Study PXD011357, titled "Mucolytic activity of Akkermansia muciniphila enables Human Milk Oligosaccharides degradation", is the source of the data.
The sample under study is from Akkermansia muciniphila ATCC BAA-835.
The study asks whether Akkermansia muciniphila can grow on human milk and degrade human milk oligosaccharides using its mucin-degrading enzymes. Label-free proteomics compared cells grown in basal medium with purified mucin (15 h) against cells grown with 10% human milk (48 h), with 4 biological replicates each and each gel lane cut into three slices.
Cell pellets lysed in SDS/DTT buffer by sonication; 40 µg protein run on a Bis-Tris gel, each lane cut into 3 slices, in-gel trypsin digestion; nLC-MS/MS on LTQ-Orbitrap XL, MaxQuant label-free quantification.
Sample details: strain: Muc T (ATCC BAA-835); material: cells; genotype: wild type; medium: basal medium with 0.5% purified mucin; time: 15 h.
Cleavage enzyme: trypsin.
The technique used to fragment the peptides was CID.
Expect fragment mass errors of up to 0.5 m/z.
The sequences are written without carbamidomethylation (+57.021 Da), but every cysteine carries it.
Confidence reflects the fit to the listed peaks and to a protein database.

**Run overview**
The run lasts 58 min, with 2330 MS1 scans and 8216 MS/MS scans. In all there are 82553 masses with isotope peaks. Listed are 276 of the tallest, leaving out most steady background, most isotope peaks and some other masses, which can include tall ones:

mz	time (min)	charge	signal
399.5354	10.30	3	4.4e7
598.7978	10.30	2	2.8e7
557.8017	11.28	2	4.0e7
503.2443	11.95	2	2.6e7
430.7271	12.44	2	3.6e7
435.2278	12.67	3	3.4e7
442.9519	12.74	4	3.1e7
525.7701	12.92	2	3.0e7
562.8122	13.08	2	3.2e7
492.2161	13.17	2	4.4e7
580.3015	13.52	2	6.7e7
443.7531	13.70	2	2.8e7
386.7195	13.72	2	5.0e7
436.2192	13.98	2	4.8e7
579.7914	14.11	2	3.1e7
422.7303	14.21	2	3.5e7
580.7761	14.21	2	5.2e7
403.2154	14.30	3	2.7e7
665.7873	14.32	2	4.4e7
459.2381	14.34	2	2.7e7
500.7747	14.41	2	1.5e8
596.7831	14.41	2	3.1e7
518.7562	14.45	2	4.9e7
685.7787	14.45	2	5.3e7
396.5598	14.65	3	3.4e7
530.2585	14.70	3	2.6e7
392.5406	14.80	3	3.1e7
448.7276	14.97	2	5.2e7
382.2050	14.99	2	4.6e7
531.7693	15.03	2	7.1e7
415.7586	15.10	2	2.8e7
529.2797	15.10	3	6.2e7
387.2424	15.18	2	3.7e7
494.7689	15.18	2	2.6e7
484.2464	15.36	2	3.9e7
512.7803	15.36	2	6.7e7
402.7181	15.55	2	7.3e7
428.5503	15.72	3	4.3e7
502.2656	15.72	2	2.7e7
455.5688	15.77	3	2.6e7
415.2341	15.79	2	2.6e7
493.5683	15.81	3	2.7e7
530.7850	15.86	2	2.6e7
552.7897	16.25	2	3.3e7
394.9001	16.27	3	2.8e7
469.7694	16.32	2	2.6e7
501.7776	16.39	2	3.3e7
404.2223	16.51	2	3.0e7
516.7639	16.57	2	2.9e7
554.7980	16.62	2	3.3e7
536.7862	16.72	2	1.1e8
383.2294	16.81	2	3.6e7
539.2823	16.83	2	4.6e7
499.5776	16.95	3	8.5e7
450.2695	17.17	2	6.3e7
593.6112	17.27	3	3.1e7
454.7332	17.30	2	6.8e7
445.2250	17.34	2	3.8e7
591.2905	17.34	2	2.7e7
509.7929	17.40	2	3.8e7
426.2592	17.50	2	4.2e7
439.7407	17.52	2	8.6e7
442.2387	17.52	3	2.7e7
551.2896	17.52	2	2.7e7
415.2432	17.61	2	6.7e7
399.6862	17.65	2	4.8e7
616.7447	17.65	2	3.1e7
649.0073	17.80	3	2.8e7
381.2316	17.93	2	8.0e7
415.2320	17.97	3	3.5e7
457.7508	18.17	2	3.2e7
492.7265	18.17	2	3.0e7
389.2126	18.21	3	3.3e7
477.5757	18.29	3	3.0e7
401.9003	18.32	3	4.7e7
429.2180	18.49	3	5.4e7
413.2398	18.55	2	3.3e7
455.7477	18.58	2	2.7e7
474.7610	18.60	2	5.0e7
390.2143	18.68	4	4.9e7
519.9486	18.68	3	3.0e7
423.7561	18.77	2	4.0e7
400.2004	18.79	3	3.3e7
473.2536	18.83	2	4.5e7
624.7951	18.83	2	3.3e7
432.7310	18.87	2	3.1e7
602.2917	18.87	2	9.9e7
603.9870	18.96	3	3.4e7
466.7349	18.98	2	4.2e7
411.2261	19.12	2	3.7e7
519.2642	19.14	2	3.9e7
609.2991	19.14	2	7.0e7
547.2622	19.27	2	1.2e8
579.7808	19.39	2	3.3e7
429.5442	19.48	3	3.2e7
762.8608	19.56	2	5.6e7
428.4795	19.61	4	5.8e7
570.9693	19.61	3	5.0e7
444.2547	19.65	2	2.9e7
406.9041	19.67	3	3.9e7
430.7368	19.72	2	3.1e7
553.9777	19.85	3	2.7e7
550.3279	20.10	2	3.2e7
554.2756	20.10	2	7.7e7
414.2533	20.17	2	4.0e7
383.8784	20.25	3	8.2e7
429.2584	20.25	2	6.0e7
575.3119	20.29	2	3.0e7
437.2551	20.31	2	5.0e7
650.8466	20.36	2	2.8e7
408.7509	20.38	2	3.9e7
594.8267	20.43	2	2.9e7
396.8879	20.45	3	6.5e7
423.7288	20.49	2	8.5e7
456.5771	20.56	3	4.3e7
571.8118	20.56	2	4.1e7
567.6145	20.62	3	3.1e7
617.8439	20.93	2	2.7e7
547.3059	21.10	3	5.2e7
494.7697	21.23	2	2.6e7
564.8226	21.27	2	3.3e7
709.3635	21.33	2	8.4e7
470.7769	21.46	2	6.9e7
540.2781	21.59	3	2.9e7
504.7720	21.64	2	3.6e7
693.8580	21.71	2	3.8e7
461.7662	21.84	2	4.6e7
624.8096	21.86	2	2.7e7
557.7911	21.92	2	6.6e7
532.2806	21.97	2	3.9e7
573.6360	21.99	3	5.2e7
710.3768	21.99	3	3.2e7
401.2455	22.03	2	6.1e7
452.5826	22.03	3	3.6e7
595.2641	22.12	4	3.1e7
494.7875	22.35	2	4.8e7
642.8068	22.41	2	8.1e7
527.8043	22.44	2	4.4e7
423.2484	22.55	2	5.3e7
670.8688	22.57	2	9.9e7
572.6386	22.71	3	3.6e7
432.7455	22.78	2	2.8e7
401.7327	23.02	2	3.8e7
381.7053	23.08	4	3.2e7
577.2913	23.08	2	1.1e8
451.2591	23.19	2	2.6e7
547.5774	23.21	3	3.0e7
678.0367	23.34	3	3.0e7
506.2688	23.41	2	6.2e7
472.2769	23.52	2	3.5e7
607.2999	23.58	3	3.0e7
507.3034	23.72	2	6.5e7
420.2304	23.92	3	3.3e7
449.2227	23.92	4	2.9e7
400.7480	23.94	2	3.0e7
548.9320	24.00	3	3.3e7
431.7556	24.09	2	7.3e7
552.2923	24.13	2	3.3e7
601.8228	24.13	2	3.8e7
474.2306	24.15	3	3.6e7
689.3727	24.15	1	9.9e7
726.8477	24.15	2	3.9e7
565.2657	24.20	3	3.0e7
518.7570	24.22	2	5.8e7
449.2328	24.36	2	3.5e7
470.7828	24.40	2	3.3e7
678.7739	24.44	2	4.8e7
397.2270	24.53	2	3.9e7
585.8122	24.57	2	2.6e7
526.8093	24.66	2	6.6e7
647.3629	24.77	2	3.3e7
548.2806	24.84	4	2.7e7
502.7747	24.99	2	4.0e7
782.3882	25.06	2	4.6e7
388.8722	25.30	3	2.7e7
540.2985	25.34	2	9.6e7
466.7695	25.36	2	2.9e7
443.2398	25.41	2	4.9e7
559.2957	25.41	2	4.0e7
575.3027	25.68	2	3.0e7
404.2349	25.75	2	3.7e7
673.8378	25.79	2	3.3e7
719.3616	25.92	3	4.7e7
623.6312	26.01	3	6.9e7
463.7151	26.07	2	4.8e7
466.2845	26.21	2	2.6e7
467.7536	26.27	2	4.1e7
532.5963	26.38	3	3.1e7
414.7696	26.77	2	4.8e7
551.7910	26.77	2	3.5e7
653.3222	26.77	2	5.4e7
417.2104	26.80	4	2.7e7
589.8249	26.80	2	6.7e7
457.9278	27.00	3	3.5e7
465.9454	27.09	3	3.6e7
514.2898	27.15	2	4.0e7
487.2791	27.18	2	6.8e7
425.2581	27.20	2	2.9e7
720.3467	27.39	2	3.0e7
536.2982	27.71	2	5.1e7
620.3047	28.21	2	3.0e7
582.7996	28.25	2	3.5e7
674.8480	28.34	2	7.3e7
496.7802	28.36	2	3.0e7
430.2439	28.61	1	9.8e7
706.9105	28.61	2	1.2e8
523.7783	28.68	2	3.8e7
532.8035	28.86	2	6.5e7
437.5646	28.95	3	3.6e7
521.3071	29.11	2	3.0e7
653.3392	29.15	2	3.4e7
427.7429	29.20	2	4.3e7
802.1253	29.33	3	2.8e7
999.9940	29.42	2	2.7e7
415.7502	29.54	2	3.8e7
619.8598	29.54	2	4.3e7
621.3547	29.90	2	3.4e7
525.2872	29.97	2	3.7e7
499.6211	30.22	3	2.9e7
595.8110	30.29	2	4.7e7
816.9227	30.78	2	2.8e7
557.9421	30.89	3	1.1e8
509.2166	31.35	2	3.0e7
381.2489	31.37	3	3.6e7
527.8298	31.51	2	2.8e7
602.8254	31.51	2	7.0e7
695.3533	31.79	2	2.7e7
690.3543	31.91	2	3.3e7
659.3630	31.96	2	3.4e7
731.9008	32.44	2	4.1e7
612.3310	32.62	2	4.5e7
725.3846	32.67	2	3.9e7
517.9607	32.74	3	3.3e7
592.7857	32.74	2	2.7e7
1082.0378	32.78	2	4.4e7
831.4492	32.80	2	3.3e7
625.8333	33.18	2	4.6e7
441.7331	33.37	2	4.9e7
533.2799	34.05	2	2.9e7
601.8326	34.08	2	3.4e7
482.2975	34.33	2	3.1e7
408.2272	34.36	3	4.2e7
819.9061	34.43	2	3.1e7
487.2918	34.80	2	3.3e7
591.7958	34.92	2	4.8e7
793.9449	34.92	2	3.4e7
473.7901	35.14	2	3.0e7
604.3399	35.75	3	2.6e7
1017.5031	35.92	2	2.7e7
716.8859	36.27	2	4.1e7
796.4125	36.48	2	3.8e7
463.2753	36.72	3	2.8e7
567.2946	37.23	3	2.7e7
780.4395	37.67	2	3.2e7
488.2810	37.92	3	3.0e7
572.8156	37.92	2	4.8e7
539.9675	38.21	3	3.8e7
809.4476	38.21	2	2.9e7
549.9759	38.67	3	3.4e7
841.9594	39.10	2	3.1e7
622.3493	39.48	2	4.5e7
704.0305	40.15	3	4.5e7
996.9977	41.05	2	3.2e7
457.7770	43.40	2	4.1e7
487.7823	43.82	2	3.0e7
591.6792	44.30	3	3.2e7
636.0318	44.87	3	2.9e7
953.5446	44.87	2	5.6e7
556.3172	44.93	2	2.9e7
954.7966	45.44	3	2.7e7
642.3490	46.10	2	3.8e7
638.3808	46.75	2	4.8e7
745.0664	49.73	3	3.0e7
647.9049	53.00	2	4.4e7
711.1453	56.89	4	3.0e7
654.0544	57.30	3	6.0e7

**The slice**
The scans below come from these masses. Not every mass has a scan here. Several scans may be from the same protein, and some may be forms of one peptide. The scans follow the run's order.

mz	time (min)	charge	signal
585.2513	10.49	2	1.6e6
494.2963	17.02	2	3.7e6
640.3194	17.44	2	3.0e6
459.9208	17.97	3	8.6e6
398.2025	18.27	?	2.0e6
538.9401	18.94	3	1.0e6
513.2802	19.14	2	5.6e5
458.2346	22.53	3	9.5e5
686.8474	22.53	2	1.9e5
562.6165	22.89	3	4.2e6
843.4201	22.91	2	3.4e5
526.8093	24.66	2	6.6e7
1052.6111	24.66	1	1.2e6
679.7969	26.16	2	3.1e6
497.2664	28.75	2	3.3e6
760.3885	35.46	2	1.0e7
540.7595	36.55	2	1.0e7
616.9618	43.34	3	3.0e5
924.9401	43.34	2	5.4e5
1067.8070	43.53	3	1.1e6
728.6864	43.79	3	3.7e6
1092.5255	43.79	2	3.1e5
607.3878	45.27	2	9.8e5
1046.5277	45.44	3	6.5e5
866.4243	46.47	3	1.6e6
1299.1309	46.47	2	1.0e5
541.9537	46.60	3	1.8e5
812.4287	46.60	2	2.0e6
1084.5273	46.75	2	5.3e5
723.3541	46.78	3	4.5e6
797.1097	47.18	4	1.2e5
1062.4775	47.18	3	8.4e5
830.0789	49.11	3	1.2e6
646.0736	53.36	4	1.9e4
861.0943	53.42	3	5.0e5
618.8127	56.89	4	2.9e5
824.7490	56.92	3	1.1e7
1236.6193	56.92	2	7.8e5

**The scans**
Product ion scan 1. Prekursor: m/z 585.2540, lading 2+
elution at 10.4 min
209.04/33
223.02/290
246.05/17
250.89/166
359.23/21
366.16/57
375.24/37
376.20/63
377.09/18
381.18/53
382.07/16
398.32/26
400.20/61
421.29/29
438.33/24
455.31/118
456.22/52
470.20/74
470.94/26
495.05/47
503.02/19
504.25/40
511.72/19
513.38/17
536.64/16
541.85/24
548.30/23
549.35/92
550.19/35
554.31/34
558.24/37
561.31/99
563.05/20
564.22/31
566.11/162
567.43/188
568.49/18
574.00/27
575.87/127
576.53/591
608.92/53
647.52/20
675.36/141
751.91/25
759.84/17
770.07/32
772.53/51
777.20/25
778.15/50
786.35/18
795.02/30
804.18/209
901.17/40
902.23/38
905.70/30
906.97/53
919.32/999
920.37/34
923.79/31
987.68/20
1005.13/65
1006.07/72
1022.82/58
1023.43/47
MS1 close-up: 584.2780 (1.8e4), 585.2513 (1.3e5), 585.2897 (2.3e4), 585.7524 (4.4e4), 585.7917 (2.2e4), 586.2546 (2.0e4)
Potential peptides:
* SYDENGEEVK, near certain, 99%
Fragment annotation: y2 = 246.05 | y3 = 375.24 | y4 = 504.25 | y5 = 561.31 | y6 = 675.36 | y7 = 804.18 | y8 = 919.32 | b2 = 250.89 | b3 = 366.16 | b4 = 495.05 | b9 = 1023.43 | b7-H2O = 777.20 | b7-NH3 = 778.15 | a2 = 223.02 | parent-H2O(2+) = 576.53 | y8 M+1 = 920.37

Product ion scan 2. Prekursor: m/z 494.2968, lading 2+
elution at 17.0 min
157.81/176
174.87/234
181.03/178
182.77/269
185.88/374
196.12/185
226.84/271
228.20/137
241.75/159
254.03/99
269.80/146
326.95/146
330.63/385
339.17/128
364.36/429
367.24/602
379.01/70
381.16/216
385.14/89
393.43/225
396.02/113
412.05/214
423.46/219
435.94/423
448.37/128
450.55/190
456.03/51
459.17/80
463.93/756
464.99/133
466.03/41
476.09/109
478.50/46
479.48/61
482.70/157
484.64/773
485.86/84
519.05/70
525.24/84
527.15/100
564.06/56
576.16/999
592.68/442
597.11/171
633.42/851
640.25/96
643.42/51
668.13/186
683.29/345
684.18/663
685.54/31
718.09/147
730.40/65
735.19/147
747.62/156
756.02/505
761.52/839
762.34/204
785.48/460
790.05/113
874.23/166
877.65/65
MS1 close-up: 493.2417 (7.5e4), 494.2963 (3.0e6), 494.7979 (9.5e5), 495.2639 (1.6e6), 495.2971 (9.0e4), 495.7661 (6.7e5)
Potential peptides:
* ILQGIQTSK, toss-up, 50%
* other, toss-up, 50%
Fragment annotation: y5 = 576.16 | y6 = 633.42 | y7 = 761.52 | y7(2+) = 381.16 | y8 = 874.23 | b2 = 226.84 | b4 = 412.05 | b5 = 525.24 | a3 = 326.95 | y7 M+1 = 762.34

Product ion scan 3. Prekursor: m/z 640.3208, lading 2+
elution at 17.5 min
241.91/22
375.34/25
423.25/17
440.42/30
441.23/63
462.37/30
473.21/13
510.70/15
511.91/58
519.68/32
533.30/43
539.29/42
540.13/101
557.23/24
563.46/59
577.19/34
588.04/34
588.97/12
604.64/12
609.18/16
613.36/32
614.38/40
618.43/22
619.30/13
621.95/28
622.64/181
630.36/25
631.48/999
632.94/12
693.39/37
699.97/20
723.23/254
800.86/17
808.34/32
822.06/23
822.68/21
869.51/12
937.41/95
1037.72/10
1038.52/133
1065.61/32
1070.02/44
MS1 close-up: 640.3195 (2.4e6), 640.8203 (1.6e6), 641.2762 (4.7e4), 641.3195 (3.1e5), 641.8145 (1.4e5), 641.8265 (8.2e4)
Potential peptides:
* QLTDVCTSTVR, near certain, 99%
Fragment annotation: y3 = 375.34 | y4 = 462.37 | y5 = 563.46 | y6 = 723.23 | y8 = 937.41 | y9 = 1038.52 | b5 = 557.23 | b4-H2O = 440.42 | b4-NH3 = 441.23 | b5-H2O = 539.29 | b5-NH3 = 540.13 | parent-H2O(2+) = 631.48

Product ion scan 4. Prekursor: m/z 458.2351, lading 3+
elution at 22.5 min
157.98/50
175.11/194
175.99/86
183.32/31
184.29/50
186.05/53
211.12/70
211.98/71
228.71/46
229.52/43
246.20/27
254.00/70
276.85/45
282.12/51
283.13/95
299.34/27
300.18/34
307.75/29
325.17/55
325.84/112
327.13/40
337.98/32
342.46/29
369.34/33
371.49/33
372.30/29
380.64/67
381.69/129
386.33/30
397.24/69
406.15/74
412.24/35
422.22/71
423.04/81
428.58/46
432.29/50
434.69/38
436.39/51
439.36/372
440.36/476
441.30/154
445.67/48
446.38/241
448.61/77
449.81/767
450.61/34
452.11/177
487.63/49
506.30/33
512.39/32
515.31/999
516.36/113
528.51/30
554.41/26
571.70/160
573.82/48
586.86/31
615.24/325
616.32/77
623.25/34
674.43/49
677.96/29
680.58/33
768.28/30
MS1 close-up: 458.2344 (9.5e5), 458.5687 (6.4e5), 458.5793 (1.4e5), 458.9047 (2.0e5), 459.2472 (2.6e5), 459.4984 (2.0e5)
Potential peptides:
* ETIMSHLEKER, near certain, 99%
Fragment annotation: y1 = 175.11 | y3 = 432.29 | y5 = 674.43 | y7(2+) = 449.81 | y8(2+) = 515.31 | y9(2+) = 571.70 | y9(3+) = 381.69

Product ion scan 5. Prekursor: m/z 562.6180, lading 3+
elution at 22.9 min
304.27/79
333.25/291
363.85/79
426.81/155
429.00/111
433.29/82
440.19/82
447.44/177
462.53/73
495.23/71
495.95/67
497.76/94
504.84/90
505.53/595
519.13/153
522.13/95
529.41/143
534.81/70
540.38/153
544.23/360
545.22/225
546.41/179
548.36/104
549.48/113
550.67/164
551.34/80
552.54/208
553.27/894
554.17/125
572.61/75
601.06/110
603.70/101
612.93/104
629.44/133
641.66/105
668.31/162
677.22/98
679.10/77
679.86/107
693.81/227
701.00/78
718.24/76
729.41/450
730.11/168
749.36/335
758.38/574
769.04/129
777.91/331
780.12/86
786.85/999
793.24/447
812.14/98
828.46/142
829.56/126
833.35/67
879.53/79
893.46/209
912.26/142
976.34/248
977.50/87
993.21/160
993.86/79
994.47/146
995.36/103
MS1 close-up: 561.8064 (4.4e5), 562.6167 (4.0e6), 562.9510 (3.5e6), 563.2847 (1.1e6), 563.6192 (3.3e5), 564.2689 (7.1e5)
Potential peptides:
* IGEEIHTITETEASR, near certain, 99%
Fragment annotation: y3 = 333.25 | y7 = 793.24 | y10(2+) = 572.61 | y11(2+) = 629.44 | y12(2+) = 693.81 | y13(2+) = 758.38 | y14(2+) = 786.85 | b4 = 429.00 | b8 = 893.46 | b8(2+) = 447.44 | b9 = 994.47 | b9(2+) = 497.76 | b11(2+) = 612.93 | b12(2+) = 677.22 | y9-H2O(2+) = 495.23 | b10-H2O(2+) = 553.27 | b9 M+1 = 995.36

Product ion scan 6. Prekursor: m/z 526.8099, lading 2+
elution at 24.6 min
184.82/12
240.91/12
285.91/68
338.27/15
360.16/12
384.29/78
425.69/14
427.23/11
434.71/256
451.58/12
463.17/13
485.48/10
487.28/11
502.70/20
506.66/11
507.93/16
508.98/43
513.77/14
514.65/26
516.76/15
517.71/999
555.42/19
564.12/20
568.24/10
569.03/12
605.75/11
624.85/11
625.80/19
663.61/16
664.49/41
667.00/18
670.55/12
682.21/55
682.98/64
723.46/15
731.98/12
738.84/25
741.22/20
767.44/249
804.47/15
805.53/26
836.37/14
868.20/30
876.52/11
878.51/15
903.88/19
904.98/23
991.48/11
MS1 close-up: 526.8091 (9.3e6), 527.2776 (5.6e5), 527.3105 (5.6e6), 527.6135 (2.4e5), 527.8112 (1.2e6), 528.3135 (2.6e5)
Potential peptides:
* ALTPDAPVLR, near certain, 98%
Fragment annotation: y7 = 767.44 | y7(2+) = 384.29 | y8 = 868.20 | y8(2+) = 434.71 | b3 = 285.91 | parent-H2O(2+) = 517.71

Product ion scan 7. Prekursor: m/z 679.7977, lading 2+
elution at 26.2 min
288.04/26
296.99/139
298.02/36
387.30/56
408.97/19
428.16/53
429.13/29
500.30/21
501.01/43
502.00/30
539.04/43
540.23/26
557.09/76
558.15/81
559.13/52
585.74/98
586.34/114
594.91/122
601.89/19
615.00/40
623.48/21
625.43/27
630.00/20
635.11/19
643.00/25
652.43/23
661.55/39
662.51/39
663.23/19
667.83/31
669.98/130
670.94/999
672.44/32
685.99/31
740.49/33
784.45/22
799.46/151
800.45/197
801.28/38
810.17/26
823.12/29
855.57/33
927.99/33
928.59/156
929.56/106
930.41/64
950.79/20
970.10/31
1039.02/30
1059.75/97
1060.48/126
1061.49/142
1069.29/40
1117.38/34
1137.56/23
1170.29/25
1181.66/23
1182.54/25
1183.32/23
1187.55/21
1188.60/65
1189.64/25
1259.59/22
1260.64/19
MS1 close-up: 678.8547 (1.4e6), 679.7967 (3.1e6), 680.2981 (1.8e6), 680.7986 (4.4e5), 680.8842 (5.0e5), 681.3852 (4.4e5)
Potential peptides:
* QLDFDDETGYR, near certain, 98%
Fragment annotation: y5 = 625.43 | y7(2+) = 428.16 | y9 = 1117.38 | parent-H2O(2+) = 670.94

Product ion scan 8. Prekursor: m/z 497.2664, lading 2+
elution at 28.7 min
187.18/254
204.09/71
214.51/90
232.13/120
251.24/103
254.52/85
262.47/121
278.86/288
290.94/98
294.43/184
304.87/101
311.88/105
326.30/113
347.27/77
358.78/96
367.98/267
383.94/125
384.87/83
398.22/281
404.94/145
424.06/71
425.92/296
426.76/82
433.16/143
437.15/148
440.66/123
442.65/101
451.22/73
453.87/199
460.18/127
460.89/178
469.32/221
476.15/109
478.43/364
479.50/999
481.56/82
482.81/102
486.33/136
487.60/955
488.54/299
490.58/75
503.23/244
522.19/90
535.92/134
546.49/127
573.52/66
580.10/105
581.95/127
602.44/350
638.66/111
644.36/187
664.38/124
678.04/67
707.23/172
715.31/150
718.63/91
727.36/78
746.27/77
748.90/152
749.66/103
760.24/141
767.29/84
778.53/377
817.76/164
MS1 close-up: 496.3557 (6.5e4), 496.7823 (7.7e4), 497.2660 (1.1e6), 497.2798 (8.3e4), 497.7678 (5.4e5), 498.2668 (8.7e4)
Potential peptides:
* YDLVGDIAK, very likely, 90%
Fragment annotation: y5 = 503.23 | y6 = 602.44 | y7 = 715.31 | b2 = 278.86

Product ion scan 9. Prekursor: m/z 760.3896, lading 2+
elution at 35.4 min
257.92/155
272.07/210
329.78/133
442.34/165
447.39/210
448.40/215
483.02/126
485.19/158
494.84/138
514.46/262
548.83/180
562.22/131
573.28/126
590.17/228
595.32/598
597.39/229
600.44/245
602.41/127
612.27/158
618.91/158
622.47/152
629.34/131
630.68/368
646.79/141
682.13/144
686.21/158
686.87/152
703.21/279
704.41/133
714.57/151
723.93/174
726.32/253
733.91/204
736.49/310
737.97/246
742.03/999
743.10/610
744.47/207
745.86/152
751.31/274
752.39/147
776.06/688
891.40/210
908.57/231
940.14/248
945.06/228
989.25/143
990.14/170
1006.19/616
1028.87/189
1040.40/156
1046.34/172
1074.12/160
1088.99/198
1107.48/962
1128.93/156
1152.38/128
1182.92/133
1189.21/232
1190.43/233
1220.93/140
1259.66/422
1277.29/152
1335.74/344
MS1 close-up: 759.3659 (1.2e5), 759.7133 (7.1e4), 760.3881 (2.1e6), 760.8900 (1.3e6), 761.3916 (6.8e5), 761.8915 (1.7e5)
Potential peptides:
* IADITDDTLNGMIK, near certain, 99%
Fragment annotation: y4 = 448.40 | y5 = 562.22 | y7 = 776.06 | y8 = 891.40 | y9 = 1006.19 | y10 = 1107.48 | y12 = 1335.74 | b5 = 514.46 | b6 = 629.34 | b7 = 744.47 | b7-H2O = 726.32 | a3 = 272.07 | parent-H2O(2+) = 751.31

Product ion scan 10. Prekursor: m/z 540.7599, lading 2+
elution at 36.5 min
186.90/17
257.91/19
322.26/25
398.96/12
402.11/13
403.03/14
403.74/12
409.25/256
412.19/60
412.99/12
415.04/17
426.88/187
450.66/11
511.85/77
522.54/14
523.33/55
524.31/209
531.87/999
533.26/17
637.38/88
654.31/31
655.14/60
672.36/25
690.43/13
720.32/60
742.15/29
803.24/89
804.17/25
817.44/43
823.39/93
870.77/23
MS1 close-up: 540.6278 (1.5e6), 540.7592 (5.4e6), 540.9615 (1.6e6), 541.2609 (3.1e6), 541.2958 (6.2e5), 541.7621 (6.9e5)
Potential peptides:
* QEWLDSFR, near certain, 99%
Fragment annotation: y2 = 322.26 | y3 = 409.25 | y4 = 524.31 | y5 = 637.38 | y6 = 823.39 | y6(2+) = 412.19 | b5 = 672.36 | b5-H2O = 654.31 | parent-H2O(2+) = 531.87

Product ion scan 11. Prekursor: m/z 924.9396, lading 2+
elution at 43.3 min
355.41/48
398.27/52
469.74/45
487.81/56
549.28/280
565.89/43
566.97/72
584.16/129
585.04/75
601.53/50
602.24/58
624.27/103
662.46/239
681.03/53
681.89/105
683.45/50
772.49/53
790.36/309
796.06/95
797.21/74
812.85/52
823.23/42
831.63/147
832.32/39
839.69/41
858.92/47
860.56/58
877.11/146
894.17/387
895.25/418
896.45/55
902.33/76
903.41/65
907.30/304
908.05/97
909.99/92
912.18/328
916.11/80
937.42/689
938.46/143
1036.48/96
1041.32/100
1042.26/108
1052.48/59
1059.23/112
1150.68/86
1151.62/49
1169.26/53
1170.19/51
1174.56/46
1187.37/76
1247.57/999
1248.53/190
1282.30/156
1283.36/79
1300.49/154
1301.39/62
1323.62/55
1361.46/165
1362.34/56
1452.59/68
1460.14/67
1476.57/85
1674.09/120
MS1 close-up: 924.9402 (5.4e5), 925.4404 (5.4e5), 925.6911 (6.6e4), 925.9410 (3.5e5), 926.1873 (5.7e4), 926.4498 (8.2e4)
Potential peptides:
* EGWDNPNVFQICTLR, near certain, 99%
Fragment annotation: y4 = 549.28 | y5 = 662.46 | y6 = 790.36 | y7 = 937.42 | y8 = 1036.48 | y9 = 1150.68 | y10 = 1247.57 | y10(2+) = 624.27 | y11 = 1361.46 | y12 = 1476.57 | y13(2+) = 831.63 | y14(2+) = 860.56 | b5 = 602.24 | b8 = 912.18 | b9 = 1059.23 | b10 = 1187.37 | b11 = 1300.49 | b5-H2O = 584.16 | b7-NH3 = 796.06 | b8-H2O = 894.17 | b8-NH3 = 895.25 | b9-H2O = 1041.32 | b9-NH3 = 1042.26 | parent-H2O(2+) = 916.11 | b8-NH3 M+1 = 896.45 | y7 M+1 = 938.46 | y9 M+1 = 1151.62 | y10 M+1 = 1248.53 | b11 M+1 = 1301.39 | y11 M+1 = 1362.34

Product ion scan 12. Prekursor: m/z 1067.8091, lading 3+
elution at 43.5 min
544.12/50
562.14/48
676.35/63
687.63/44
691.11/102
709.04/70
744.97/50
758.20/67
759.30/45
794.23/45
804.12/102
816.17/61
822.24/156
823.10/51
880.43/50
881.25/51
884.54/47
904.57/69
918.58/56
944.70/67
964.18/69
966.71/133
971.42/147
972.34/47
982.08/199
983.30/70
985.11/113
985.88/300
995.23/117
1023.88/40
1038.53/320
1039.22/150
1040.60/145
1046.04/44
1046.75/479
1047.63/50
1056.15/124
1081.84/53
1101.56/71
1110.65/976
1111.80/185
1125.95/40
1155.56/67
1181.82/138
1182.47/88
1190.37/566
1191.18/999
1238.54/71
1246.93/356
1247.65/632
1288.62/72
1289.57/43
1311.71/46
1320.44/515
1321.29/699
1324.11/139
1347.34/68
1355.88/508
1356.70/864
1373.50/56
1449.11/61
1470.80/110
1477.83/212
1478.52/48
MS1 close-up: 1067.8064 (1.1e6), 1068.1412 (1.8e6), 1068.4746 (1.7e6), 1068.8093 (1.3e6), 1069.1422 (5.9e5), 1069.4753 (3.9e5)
Potential peptides:
* SCGWAM[Oxidation]LCGSSTQEAADFAAISHAATLESR, near certain, 99%
Fragment annotation: y6 = 676.35 | y8 = 884.54 | y9 = 971.42 | y11 = 1155.56 | y13 = 1373.50 | y14(2+) = 744.97 | y17(2+) = 880.43 | y19(2+) = 995.23 | y20(2+) = 1038.53 | y21(2+) = 1081.84 | y22(2+) = 1110.65 | y23(2+) = 1190.37 | y24(2+) = 1246.93 | y25(2+) = 1320.44 | y26(2+) = 1355.88 | y27(2+) = 1449.11 | y27(3+) = 966.71 | y28(2+) = 1477.83 | b5 = 562.14 | b6 = 709.04 | b7 = 822.24 | b8 = 982.08 | b9 = 1039.22 | b19(2+) = 1023.88 | b28(2+) = 1470.80 | b5-H2O = 544.12 | b6-H2O = 691.11 | b7-H2O = 804.12 | b8-H2O = 964.18 | y19-H2O(2+) or y28(3+) = 985.88 | b7 M+1 = 823.10 | y9 M+1 = 972.34

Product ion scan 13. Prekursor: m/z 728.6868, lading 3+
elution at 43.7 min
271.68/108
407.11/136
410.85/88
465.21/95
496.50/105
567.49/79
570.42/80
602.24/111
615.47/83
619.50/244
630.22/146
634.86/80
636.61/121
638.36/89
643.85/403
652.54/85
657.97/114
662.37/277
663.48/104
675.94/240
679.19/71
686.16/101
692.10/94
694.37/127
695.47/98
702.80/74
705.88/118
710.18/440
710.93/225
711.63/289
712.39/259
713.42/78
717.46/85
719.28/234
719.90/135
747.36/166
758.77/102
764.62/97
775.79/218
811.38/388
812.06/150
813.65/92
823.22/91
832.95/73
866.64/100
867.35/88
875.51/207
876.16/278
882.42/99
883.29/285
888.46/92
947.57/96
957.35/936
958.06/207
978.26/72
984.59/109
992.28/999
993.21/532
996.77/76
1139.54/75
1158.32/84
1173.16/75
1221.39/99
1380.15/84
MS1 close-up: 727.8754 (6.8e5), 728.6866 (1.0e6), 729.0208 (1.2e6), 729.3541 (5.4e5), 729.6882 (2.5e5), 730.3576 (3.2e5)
Potential peptides:
* SLAYQALSIFGDHSDVM[Oxidation]SAR, near certain, 99%
Fragment annotation: y6 = 694.37 | y11(2+) = 619.50 | y12(2+) = 675.94 | y13(2+) = 719.28 | y14(2+) = 775.79 | y15(2+) = 811.38 | y16(2+) = 875.51 | y17(2+) = 957.35 | y18(2+) = 992.28 | b7 = 747.36 | b9 = 947.57 | b13(2+) = 702.80 | b11-H2O(2+) = 567.49

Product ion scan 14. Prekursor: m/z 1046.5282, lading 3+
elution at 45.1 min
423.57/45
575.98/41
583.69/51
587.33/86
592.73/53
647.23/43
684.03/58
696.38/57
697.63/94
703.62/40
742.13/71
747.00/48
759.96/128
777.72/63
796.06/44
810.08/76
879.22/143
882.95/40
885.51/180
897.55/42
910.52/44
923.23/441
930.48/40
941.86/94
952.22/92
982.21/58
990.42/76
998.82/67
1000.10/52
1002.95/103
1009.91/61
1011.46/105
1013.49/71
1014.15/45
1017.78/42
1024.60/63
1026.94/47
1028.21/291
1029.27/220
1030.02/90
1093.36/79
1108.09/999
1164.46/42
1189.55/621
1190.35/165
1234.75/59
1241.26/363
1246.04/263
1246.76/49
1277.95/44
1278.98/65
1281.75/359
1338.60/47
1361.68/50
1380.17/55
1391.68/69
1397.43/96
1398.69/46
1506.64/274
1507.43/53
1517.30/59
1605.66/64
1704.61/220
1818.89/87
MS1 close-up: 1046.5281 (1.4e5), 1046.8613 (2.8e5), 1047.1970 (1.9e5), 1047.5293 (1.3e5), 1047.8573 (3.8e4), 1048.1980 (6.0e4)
Potential peptides:
* FSEVIAIYPITPSSPMGESAESWAAVNRK, very likely, 90%
Fragment annotation: y5 = 587.33 | y18(2+) = 952.22 | y19(2+) = 1002.95 | y21(2+) = 1108.09 | y22(2+) = 1189.55 | y23(2+) = 1246.04 | y24(2+) = 1281.75 | b5 = 575.98 | b6 = 647.23 | b8 = 923.23 | b7-H2O = 742.13

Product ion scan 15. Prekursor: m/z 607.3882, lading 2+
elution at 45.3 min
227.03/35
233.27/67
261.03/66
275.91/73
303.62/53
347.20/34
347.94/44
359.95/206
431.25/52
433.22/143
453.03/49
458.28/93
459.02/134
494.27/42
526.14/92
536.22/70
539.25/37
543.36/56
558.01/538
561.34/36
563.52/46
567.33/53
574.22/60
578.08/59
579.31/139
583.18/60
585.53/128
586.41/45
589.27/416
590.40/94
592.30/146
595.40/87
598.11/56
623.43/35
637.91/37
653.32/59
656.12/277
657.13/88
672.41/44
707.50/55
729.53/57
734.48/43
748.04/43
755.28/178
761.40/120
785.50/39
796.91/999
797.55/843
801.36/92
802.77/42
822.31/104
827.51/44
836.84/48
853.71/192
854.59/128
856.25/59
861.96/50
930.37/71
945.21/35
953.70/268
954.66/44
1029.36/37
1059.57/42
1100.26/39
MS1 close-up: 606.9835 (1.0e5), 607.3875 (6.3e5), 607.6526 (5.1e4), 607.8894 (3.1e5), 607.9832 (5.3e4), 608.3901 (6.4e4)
Potential peptides:
* FIVVVPSIAIR, very likely, 90%
Fragment annotation: y6 = 656.12 | y7 = 755.28 | b2 = 261.03 | b3 = 359.95 | b4 = 459.02 | b5 = 558.01 | parent-H2O(2+) = 598.11 | y6 M+1 = 657.13

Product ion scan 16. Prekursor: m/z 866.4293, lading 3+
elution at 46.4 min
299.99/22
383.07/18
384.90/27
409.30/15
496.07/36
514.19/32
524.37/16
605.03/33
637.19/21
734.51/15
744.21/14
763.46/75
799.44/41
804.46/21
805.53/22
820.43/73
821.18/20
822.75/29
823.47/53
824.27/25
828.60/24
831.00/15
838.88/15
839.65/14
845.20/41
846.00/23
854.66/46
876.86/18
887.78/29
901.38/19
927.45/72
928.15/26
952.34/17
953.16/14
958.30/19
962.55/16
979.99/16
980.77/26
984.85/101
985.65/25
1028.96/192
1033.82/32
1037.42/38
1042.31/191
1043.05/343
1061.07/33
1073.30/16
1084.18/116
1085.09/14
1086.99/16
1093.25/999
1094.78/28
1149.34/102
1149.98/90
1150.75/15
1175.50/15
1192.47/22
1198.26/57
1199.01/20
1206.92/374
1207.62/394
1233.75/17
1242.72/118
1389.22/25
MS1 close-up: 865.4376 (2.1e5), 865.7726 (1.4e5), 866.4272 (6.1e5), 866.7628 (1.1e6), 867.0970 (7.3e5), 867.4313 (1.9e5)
Potential peptides:
* IADITDDTLNGM[Oxidation]IKQEWLDSFR, near certain, 99%
Fragment annotation: y5 = 637.19 | y12(2+) = 763.46 | y13(2+) = 820.43 | y15(2+) = 927.45 | y16(2+) = 984.85 | y17(2+) = 1042.31 | y18(2+) = 1093.25 | y19(2+) = 1149.34 | y20(2+) = 1206.92 | y21(2+) = 1242.72 | b3 = 299.99 | b5 = 514.19 | b8 = 845.20 | b16(2+) = 887.78 | b18(2+) = 1037.42 | y18-H2O(2+) = 1084.18 | b18-NH3(2+) or b18-H2O(2+) = 1028.96 | b8 M+1 = 846.00

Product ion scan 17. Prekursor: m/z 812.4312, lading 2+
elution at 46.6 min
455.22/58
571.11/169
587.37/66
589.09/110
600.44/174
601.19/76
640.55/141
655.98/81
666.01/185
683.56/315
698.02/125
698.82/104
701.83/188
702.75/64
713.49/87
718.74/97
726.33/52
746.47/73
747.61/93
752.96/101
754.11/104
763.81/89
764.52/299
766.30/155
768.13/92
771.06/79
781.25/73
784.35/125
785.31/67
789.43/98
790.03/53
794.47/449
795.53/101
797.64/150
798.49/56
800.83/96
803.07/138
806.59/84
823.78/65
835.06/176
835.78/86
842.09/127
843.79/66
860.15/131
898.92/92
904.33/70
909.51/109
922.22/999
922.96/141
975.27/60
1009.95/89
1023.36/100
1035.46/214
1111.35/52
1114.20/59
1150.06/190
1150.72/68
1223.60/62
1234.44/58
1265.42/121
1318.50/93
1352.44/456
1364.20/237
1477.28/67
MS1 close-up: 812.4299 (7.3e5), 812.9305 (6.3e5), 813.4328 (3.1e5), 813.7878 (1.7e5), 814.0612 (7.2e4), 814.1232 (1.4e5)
Potential peptides:
* TGLSDDISAYDLILK, near certain, 99%
Fragment annotation: y7 = 835.06 | y8 = 922.22 | y9 = 1035.46 | y11 = 1265.42 | y12 = 1352.44 | b6 = 589.09 | b9 = 860.15 | b10 = 1023.36 | b14 = 1477.28 | y8-H2O = 904.33 | b6-H2O = 571.11 | b8-H2O = 771.06 | b9-H2O = 842.09 | parent-H2O(2+) = 803.07

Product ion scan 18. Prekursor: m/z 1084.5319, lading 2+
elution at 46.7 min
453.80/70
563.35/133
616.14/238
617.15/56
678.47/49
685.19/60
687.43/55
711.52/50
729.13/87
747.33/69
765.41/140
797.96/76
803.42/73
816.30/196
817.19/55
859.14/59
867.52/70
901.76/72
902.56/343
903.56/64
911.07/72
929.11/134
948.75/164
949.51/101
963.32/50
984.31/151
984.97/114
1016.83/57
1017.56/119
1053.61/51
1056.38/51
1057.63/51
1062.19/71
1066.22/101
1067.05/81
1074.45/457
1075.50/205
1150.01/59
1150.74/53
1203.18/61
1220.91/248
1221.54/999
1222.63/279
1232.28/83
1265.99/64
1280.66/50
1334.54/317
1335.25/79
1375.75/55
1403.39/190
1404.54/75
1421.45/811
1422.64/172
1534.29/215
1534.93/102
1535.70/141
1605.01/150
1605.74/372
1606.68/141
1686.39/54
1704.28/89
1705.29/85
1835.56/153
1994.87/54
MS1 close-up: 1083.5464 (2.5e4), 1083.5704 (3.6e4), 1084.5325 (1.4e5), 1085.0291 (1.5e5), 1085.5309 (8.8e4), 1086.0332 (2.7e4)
Relative to scan 13, the neutral mass is about 15.99 Da lighter. Shifted by that mass, divided by the ion's charge: that scan's y6 to 678.47, y13(2+) to 711.52, y16(2+) to 867.52, y18(2+) to 984.31.
Potential peptides:
* SLAYQALSIFGDHSDVMSAR, near certain, 99%
Fragment annotation: y6 = 678.47 | y7 = 765.41 | y8 = 902.56 | y9 = 1017.56 | y10 = 1074.45 | y11 = 1221.54 | y12 = 1334.54 | y13 = 1421.45 | y13(2+) = 711.52 | y14 = 1534.93 | y15 = 1605.74 | y16(2+) = 867.52 | y17(2+) = 948.75 | y18(2+) = 984.31 | y10-H2O = 1056.38 | b6-H2O = 616.14 | b8-H2O = 816.30 | a13 = 1375.75 | y5 or b5 = 563.35 | b8-H2O M+1 = 817.19 | y8 M+1 = 903.56 | y11 M+1 = 1222.63 | y13 M+1 = 1422.64 | y15 M+1 = 1606.68

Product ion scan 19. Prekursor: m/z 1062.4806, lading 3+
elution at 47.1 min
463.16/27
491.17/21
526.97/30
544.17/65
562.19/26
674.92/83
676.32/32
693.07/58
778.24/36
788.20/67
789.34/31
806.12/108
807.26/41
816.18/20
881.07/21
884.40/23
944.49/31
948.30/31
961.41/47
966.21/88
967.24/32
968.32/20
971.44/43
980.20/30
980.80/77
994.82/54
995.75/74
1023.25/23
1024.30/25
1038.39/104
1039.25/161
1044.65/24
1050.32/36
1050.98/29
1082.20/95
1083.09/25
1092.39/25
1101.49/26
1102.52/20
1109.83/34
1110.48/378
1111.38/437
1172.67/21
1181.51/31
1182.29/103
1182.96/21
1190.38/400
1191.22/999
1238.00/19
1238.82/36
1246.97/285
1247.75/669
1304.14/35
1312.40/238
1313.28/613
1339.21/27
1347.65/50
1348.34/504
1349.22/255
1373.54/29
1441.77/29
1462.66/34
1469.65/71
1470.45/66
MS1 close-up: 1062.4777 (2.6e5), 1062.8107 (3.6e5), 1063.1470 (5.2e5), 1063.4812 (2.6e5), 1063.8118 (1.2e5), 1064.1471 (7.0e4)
Compared with scan 12, the neutral mass is about 15.99 Da lighter. The peaks in common include scan 12's b5, y6, y8, y13, y19(2+), y20(2+) and y23(2+). Shifted by that mass, divided by the ion's charge: that scan's b6 to 693.07, b7 to 806.12, b8 to 966.21, b9 to 1023.25, b28(2+) to 1462.66.
Potential peptides:
* SCGWAMLCGSSTQEAADFAAISHAATLESR, near certain, 99%
Fragment annotation: y6 = 676.32 | y8 = 884.40 | y13 = 1373.54 | y18(2+) = 944.49 | y19(2+) = 994.82 | y20(2+) = 1038.39 | y23(2+) = 1190.38 | y25(2+) = 1312.40 | y26(2+) = 1348.34 | y28(2+) = 1469.65 | b4 = 491.17 | b5 = 562.19 | b6 = 693.07 | b7 = 806.12 | b8 = 966.21 | b9 = 1023.25 | b28(2+) = 1462.66 | b6-H2O = 674.92 | b8-H2O = 948.30 | y21(2+) or a10 = 1082.20 | y22(2+) or b10 = 1110.48 | b7 M+1 = 807.26 | b8 M+1 = 967.24

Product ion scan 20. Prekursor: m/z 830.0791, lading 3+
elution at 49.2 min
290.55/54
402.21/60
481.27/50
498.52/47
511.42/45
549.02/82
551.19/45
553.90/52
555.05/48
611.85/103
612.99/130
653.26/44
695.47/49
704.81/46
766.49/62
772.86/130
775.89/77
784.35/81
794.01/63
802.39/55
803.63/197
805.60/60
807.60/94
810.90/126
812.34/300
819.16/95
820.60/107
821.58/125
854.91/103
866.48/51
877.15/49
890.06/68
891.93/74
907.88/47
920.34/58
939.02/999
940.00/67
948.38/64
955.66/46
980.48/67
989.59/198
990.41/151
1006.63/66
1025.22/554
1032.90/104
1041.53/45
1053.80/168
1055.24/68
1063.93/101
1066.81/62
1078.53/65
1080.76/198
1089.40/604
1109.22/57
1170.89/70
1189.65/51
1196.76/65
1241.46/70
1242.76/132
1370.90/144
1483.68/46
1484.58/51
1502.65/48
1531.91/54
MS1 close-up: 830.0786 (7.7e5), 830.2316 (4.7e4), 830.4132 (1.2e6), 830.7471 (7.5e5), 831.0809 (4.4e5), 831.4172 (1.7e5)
Potential peptides:
* FYEATPAIVQNAM[Oxidation]DKFAELTGR, very likely, 90%
Fragment annotation: y15(2+) = 854.91 | y17(2+) = 939.02 | y18(2+) = 989.59 | y19(2+) = 1025.22 | y20(2+) = 1089.40 | b12(2+) = 653.26 | b14(2+) = 784.35 | b19(2+) = 1078.53 | y20-H2O(2+) = 1080.76

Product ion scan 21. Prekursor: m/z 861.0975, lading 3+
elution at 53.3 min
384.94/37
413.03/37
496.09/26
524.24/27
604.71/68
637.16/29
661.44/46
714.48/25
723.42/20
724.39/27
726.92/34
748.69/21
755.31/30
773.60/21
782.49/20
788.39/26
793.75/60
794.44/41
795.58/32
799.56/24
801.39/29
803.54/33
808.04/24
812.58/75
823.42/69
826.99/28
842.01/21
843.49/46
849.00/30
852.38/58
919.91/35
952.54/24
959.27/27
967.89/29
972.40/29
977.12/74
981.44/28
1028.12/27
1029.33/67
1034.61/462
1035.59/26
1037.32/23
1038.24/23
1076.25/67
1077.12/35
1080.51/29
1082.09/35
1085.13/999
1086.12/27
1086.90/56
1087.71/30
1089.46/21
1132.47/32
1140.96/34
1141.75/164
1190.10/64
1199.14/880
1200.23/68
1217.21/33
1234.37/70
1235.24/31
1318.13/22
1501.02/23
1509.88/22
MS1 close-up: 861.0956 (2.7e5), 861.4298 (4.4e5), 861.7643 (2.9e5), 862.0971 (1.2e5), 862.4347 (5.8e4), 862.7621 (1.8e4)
Compared with scan 16, this peptide measures about 16.00 Da lighter. Shifted by that mass, divided by the ion's charge: that scan's y13(2+) to 812.58, y16(2+) to 977.12, y17(2+) to 1034.61, y18(2+) to 1085.13, y19(2+) to 1141.75.
Potential peptides:
* IADITDDTLNGMIKQEWLDSFR, near certain, 99%
Fragment annotation: y4 = 524.24 | y6 = 823.42 | y7 = 952.54 | y8 = 1080.51 | y11(2+) = 726.92 | y12 = 1509.88 | y13(2+) = 812.58 | y16(2+) = 977.12 | y17(2+) = 1034.61 | y18(2+) = 1085.13 | y19(2+) = 1141.75 | y20(2+) = 1199.14

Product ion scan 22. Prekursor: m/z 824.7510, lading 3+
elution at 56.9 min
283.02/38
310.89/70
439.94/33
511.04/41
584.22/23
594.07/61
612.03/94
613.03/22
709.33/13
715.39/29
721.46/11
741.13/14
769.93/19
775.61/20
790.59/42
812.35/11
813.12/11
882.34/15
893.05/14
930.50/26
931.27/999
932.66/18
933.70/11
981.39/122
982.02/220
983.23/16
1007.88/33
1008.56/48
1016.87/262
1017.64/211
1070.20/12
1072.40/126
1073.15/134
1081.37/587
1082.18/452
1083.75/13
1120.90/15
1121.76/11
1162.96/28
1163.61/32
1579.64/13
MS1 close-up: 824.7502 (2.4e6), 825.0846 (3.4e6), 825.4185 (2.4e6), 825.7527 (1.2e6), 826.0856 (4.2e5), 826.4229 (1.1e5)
Relative to scan 20, the neutral mass is about 15.98 Da lighter. Shifted by that mass, divided by the ion's charge: that scan's y17(2+) to 931.27, y18(2+) to 981.39, y19(2+) to 1016.87, y20(2+) to 1081.37.
Potential peptides:
* FYEATPAIVQNAMDKFAELTGR, near certain, 99%
Fragment annotation: y14 = 1579.64 | y14(2+) = 790.59 | y17(2+) = 931.27 | y18(2+) = 981.39 | y19(2+) = 1016.87 | y20(2+) = 1081.37 | y21(2+) = 1162.96 | b2 = 310.89 | b3 = 439.94 | b4 = 511.04 | b5 = 612.03 | y19-H2O(2+) = 1007.88 | y20-H2O(2+) = 1072.40 | b5-H2O = 594.07 | a2 = 283.02 | b5 M+1 = 613.03

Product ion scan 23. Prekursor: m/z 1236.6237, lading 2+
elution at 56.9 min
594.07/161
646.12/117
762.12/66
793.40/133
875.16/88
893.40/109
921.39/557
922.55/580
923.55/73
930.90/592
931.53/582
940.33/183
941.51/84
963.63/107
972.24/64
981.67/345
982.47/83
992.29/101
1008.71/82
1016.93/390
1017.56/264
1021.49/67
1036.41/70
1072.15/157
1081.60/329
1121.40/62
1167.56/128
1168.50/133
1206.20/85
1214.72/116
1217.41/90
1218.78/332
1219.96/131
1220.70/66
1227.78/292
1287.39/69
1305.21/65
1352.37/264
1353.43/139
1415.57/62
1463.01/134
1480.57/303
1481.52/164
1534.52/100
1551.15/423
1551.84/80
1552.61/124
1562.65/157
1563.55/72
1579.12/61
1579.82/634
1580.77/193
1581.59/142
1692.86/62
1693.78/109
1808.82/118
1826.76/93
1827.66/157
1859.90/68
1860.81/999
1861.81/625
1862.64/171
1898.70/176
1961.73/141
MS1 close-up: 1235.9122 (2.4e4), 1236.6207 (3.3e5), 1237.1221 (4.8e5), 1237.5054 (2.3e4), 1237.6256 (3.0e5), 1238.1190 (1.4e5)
Same neutral mass as scan 22, in a different charge state and at about the same time. Shared peaks include scan 22's y14, y17(2+), y18(2+), y19(2+) and y20(2+).
Potential peptides:
* FYEATPAIVQNAMDKFAELTGR, near certain, 99%
Fragment annotation: y6 = 646.12 | y7 = 793.40 | y8 = 921.39 | y9 = 1036.41 | y10 = 1167.56 | y13 = 1480.57 | y14 = 1579.82 | y15 = 1692.86 | y17 = 1860.81 | y17(2+) = 930.90 | y18(2+) = 981.67 | y19(2+) = 1016.93 | y20(2+) = 1081.60 | b8 = 893.40 | b9 = 992.29 | b16 = 1826.76 | b20(2+) = 1121.40 | y14-NH3 = 1562.65 | b5-H2O = 594.07 | b7-H2O = 762.12 | b8-H2O = 875.16 | b11-NH3 = 1217.41 | b12-H2O = 1287.39 | b14-NH3 = 1534.52 | b16-H2O = 1808.82 | parent-H2O(2+) = 1227.78 | y13 M+1 = 1481.52 | y14-NH3 M+1 = 1563.55 | y14 M+1 = 1580.77 | y17 M+1 = 1861.81

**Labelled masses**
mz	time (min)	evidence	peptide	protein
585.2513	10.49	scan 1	SYDENGEEVK	Type III restriction protein res subunit (B2ULF6)
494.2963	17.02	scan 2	ILQGIQTSK (uncertain)	Type III restriction protein res subunit (B2ULF6), if the peptide is right
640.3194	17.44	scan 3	QLTDVCTSTVR	Type III restriction protein res subunit (B2ULF6)
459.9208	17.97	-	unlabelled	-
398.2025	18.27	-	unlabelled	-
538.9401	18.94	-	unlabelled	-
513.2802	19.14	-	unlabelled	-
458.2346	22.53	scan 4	ETIMSHLEKER	Type III restriction protein res subunit (B2ULF6)
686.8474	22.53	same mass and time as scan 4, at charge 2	ETIMSHLEKER	Type III restriction protein res subunit (B2ULF6)
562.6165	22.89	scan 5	IGEEIHTITETEASR	Type III restriction protein res subunit (B2ULF6)
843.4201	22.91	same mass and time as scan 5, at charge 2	IGEEIHTITETEASR	Type III restriction protein res subunit (B2ULF6)
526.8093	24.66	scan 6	ALTPDAPVLR	Pyruvate flavodoxin/ferredoxin oxidoreductase domain protein (B2UQ98)
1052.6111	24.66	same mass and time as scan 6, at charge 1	ALTPDAPVLR	Pyruvate flavodoxin/ferredoxin oxidoreductase domain protein (B2UQ98)
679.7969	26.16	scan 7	QLDFDDETGYR	Type III restriction protein res subunit (B2ULF6)
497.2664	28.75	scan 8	YDLVGDIAK	Type III restriction protein res subunit (B2ULF6)
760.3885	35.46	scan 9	IADITDDTLNGMIK	Pyruvate flavodoxin/ferredoxin oxidoreductase domain protein (B2UQ98)
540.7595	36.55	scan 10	QEWLDSFR	Pyruvate flavodoxin/ferredoxin oxidoreductase domain protein (B2UQ98)
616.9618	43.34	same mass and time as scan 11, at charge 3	EGWDNPNVFQICTLR	Type III restriction protein res subunit (B2ULF6)
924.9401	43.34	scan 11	EGWDNPNVFQICTLR	Type III restriction protein res subunit (B2ULF6)
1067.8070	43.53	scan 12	SCGWAM[Oxidation]LCGSSTQEAADFAAISHAATLESR	Pyruvate flavodoxin/ferredoxin oxidoreductase domain protein (B2UQ98)
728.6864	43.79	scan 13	SLAYQALSIFGDHSDVM[Oxidation]SAR	Pyruvate flavodoxin/ferredoxin oxidoreductase domain protein (B2UQ98)
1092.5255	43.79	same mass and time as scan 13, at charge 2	SLAYQALSIFGDHSDVM[Oxidation]SAR	Pyruvate flavodoxin/ferredoxin oxidoreductase domain protein (B2UQ98)
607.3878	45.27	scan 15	FIVVVPSIAIR	Type III restriction protein res subunit (B2ULF6)
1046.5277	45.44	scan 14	FSEVIAIYPITPSSPMGESAESWAAVNRK	Pyruvate flavodoxin/ferredoxin oxidoreductase domain protein (B2UQ98)
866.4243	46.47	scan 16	IADITDDTLNGM[Oxidation]IKQEWLDSFR	Pyruvate flavodoxin/ferredoxin oxidoreductase domain protein (B2UQ98)
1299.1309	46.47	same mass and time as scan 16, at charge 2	IADITDDTLNGM[Oxidation]IKQEWLDSFR	Pyruvate flavodoxin/ferredoxin oxidoreductase domain protein (B2UQ98)
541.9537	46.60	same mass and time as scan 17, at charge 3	TGLSDDISAYDLILK	Type III restriction protein res subunit (B2ULF6)
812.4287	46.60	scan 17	TGLSDDISAYDLILK	Type III restriction protein res subunit (B2ULF6)
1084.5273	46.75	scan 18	SLAYQALSIFGDHSDVMSAR	Pyruvate flavodoxin/ferredoxin oxidoreductase domain protein (B2UQ98)
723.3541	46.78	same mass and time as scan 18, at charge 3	SLAYQALSIFGDHSDVMSAR	Pyruvate flavodoxin/ferredoxin oxidoreductase domain protein (B2UQ98)
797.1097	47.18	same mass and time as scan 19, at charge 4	SCGWAMLCGSSTQEAADFAAISHAATLESR	Pyruvate flavodoxin/ferredoxin oxidoreductase domain protein (B2UQ98)
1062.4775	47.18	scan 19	SCGWAMLCGSSTQEAADFAAISHAATLESR	Pyruvate flavodoxin/ferredoxin oxidoreductase domain protein (B2UQ98)
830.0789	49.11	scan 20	FYEATPAIVQNAM[Oxidation]DKFAELTGR	Pyruvate flavodoxin/ferredoxin oxidoreductase domain protein (B2UQ98)
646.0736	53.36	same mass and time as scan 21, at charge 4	IADITDDTLNGMIKQEWLDSFR	Pyruvate flavodoxin/ferredoxin oxidoreductase domain protein (B2UQ98)
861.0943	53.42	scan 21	IADITDDTLNGMIKQEWLDSFR	Pyruvate flavodoxin/ferredoxin oxidoreductase domain protein (B2UQ98)
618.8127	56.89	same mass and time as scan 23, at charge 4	FYEATPAIVQNAMDKFAELTGR	Pyruvate flavodoxin/ferredoxin oxidoreductase domain protein (B2UQ98)
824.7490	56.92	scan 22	FYEATPAIVQNAMDKFAELTGR	Pyruvate flavodoxin/ferredoxin oxidoreductase domain protein (B2UQ98)
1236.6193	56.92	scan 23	FYEATPAIVQNAMDKFAELTGR	Pyruvate flavodoxin/ferredoxin oxidoreductase domain protein (B2UQ98)

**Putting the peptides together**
- Scans 1, 3, 4, 5, 7, 8, 11, 15 and 17: 9 peptides of Type III restriction protein res subunit (Amuc_1522, B2ULF6). These scans cover residues 44-54, 123-133, 392-402, 425-434, 495-509, 532-546, 630-644 and 791-810 of its 1008 residues. Scan 2 may belong here too.
- Scans 6, 9, 10, 12, 13, 14, 16, 18, 19, 20, 21, 22 and 23: 8 peptides of Pyruvate flavodoxin/ferredoxin oxidoreductase domain protein (Amuc_0799, B2UQ98). These scans cover residues 25-53, 119-168, 187-208, 211-220 and 239-260 of its 1192 residues.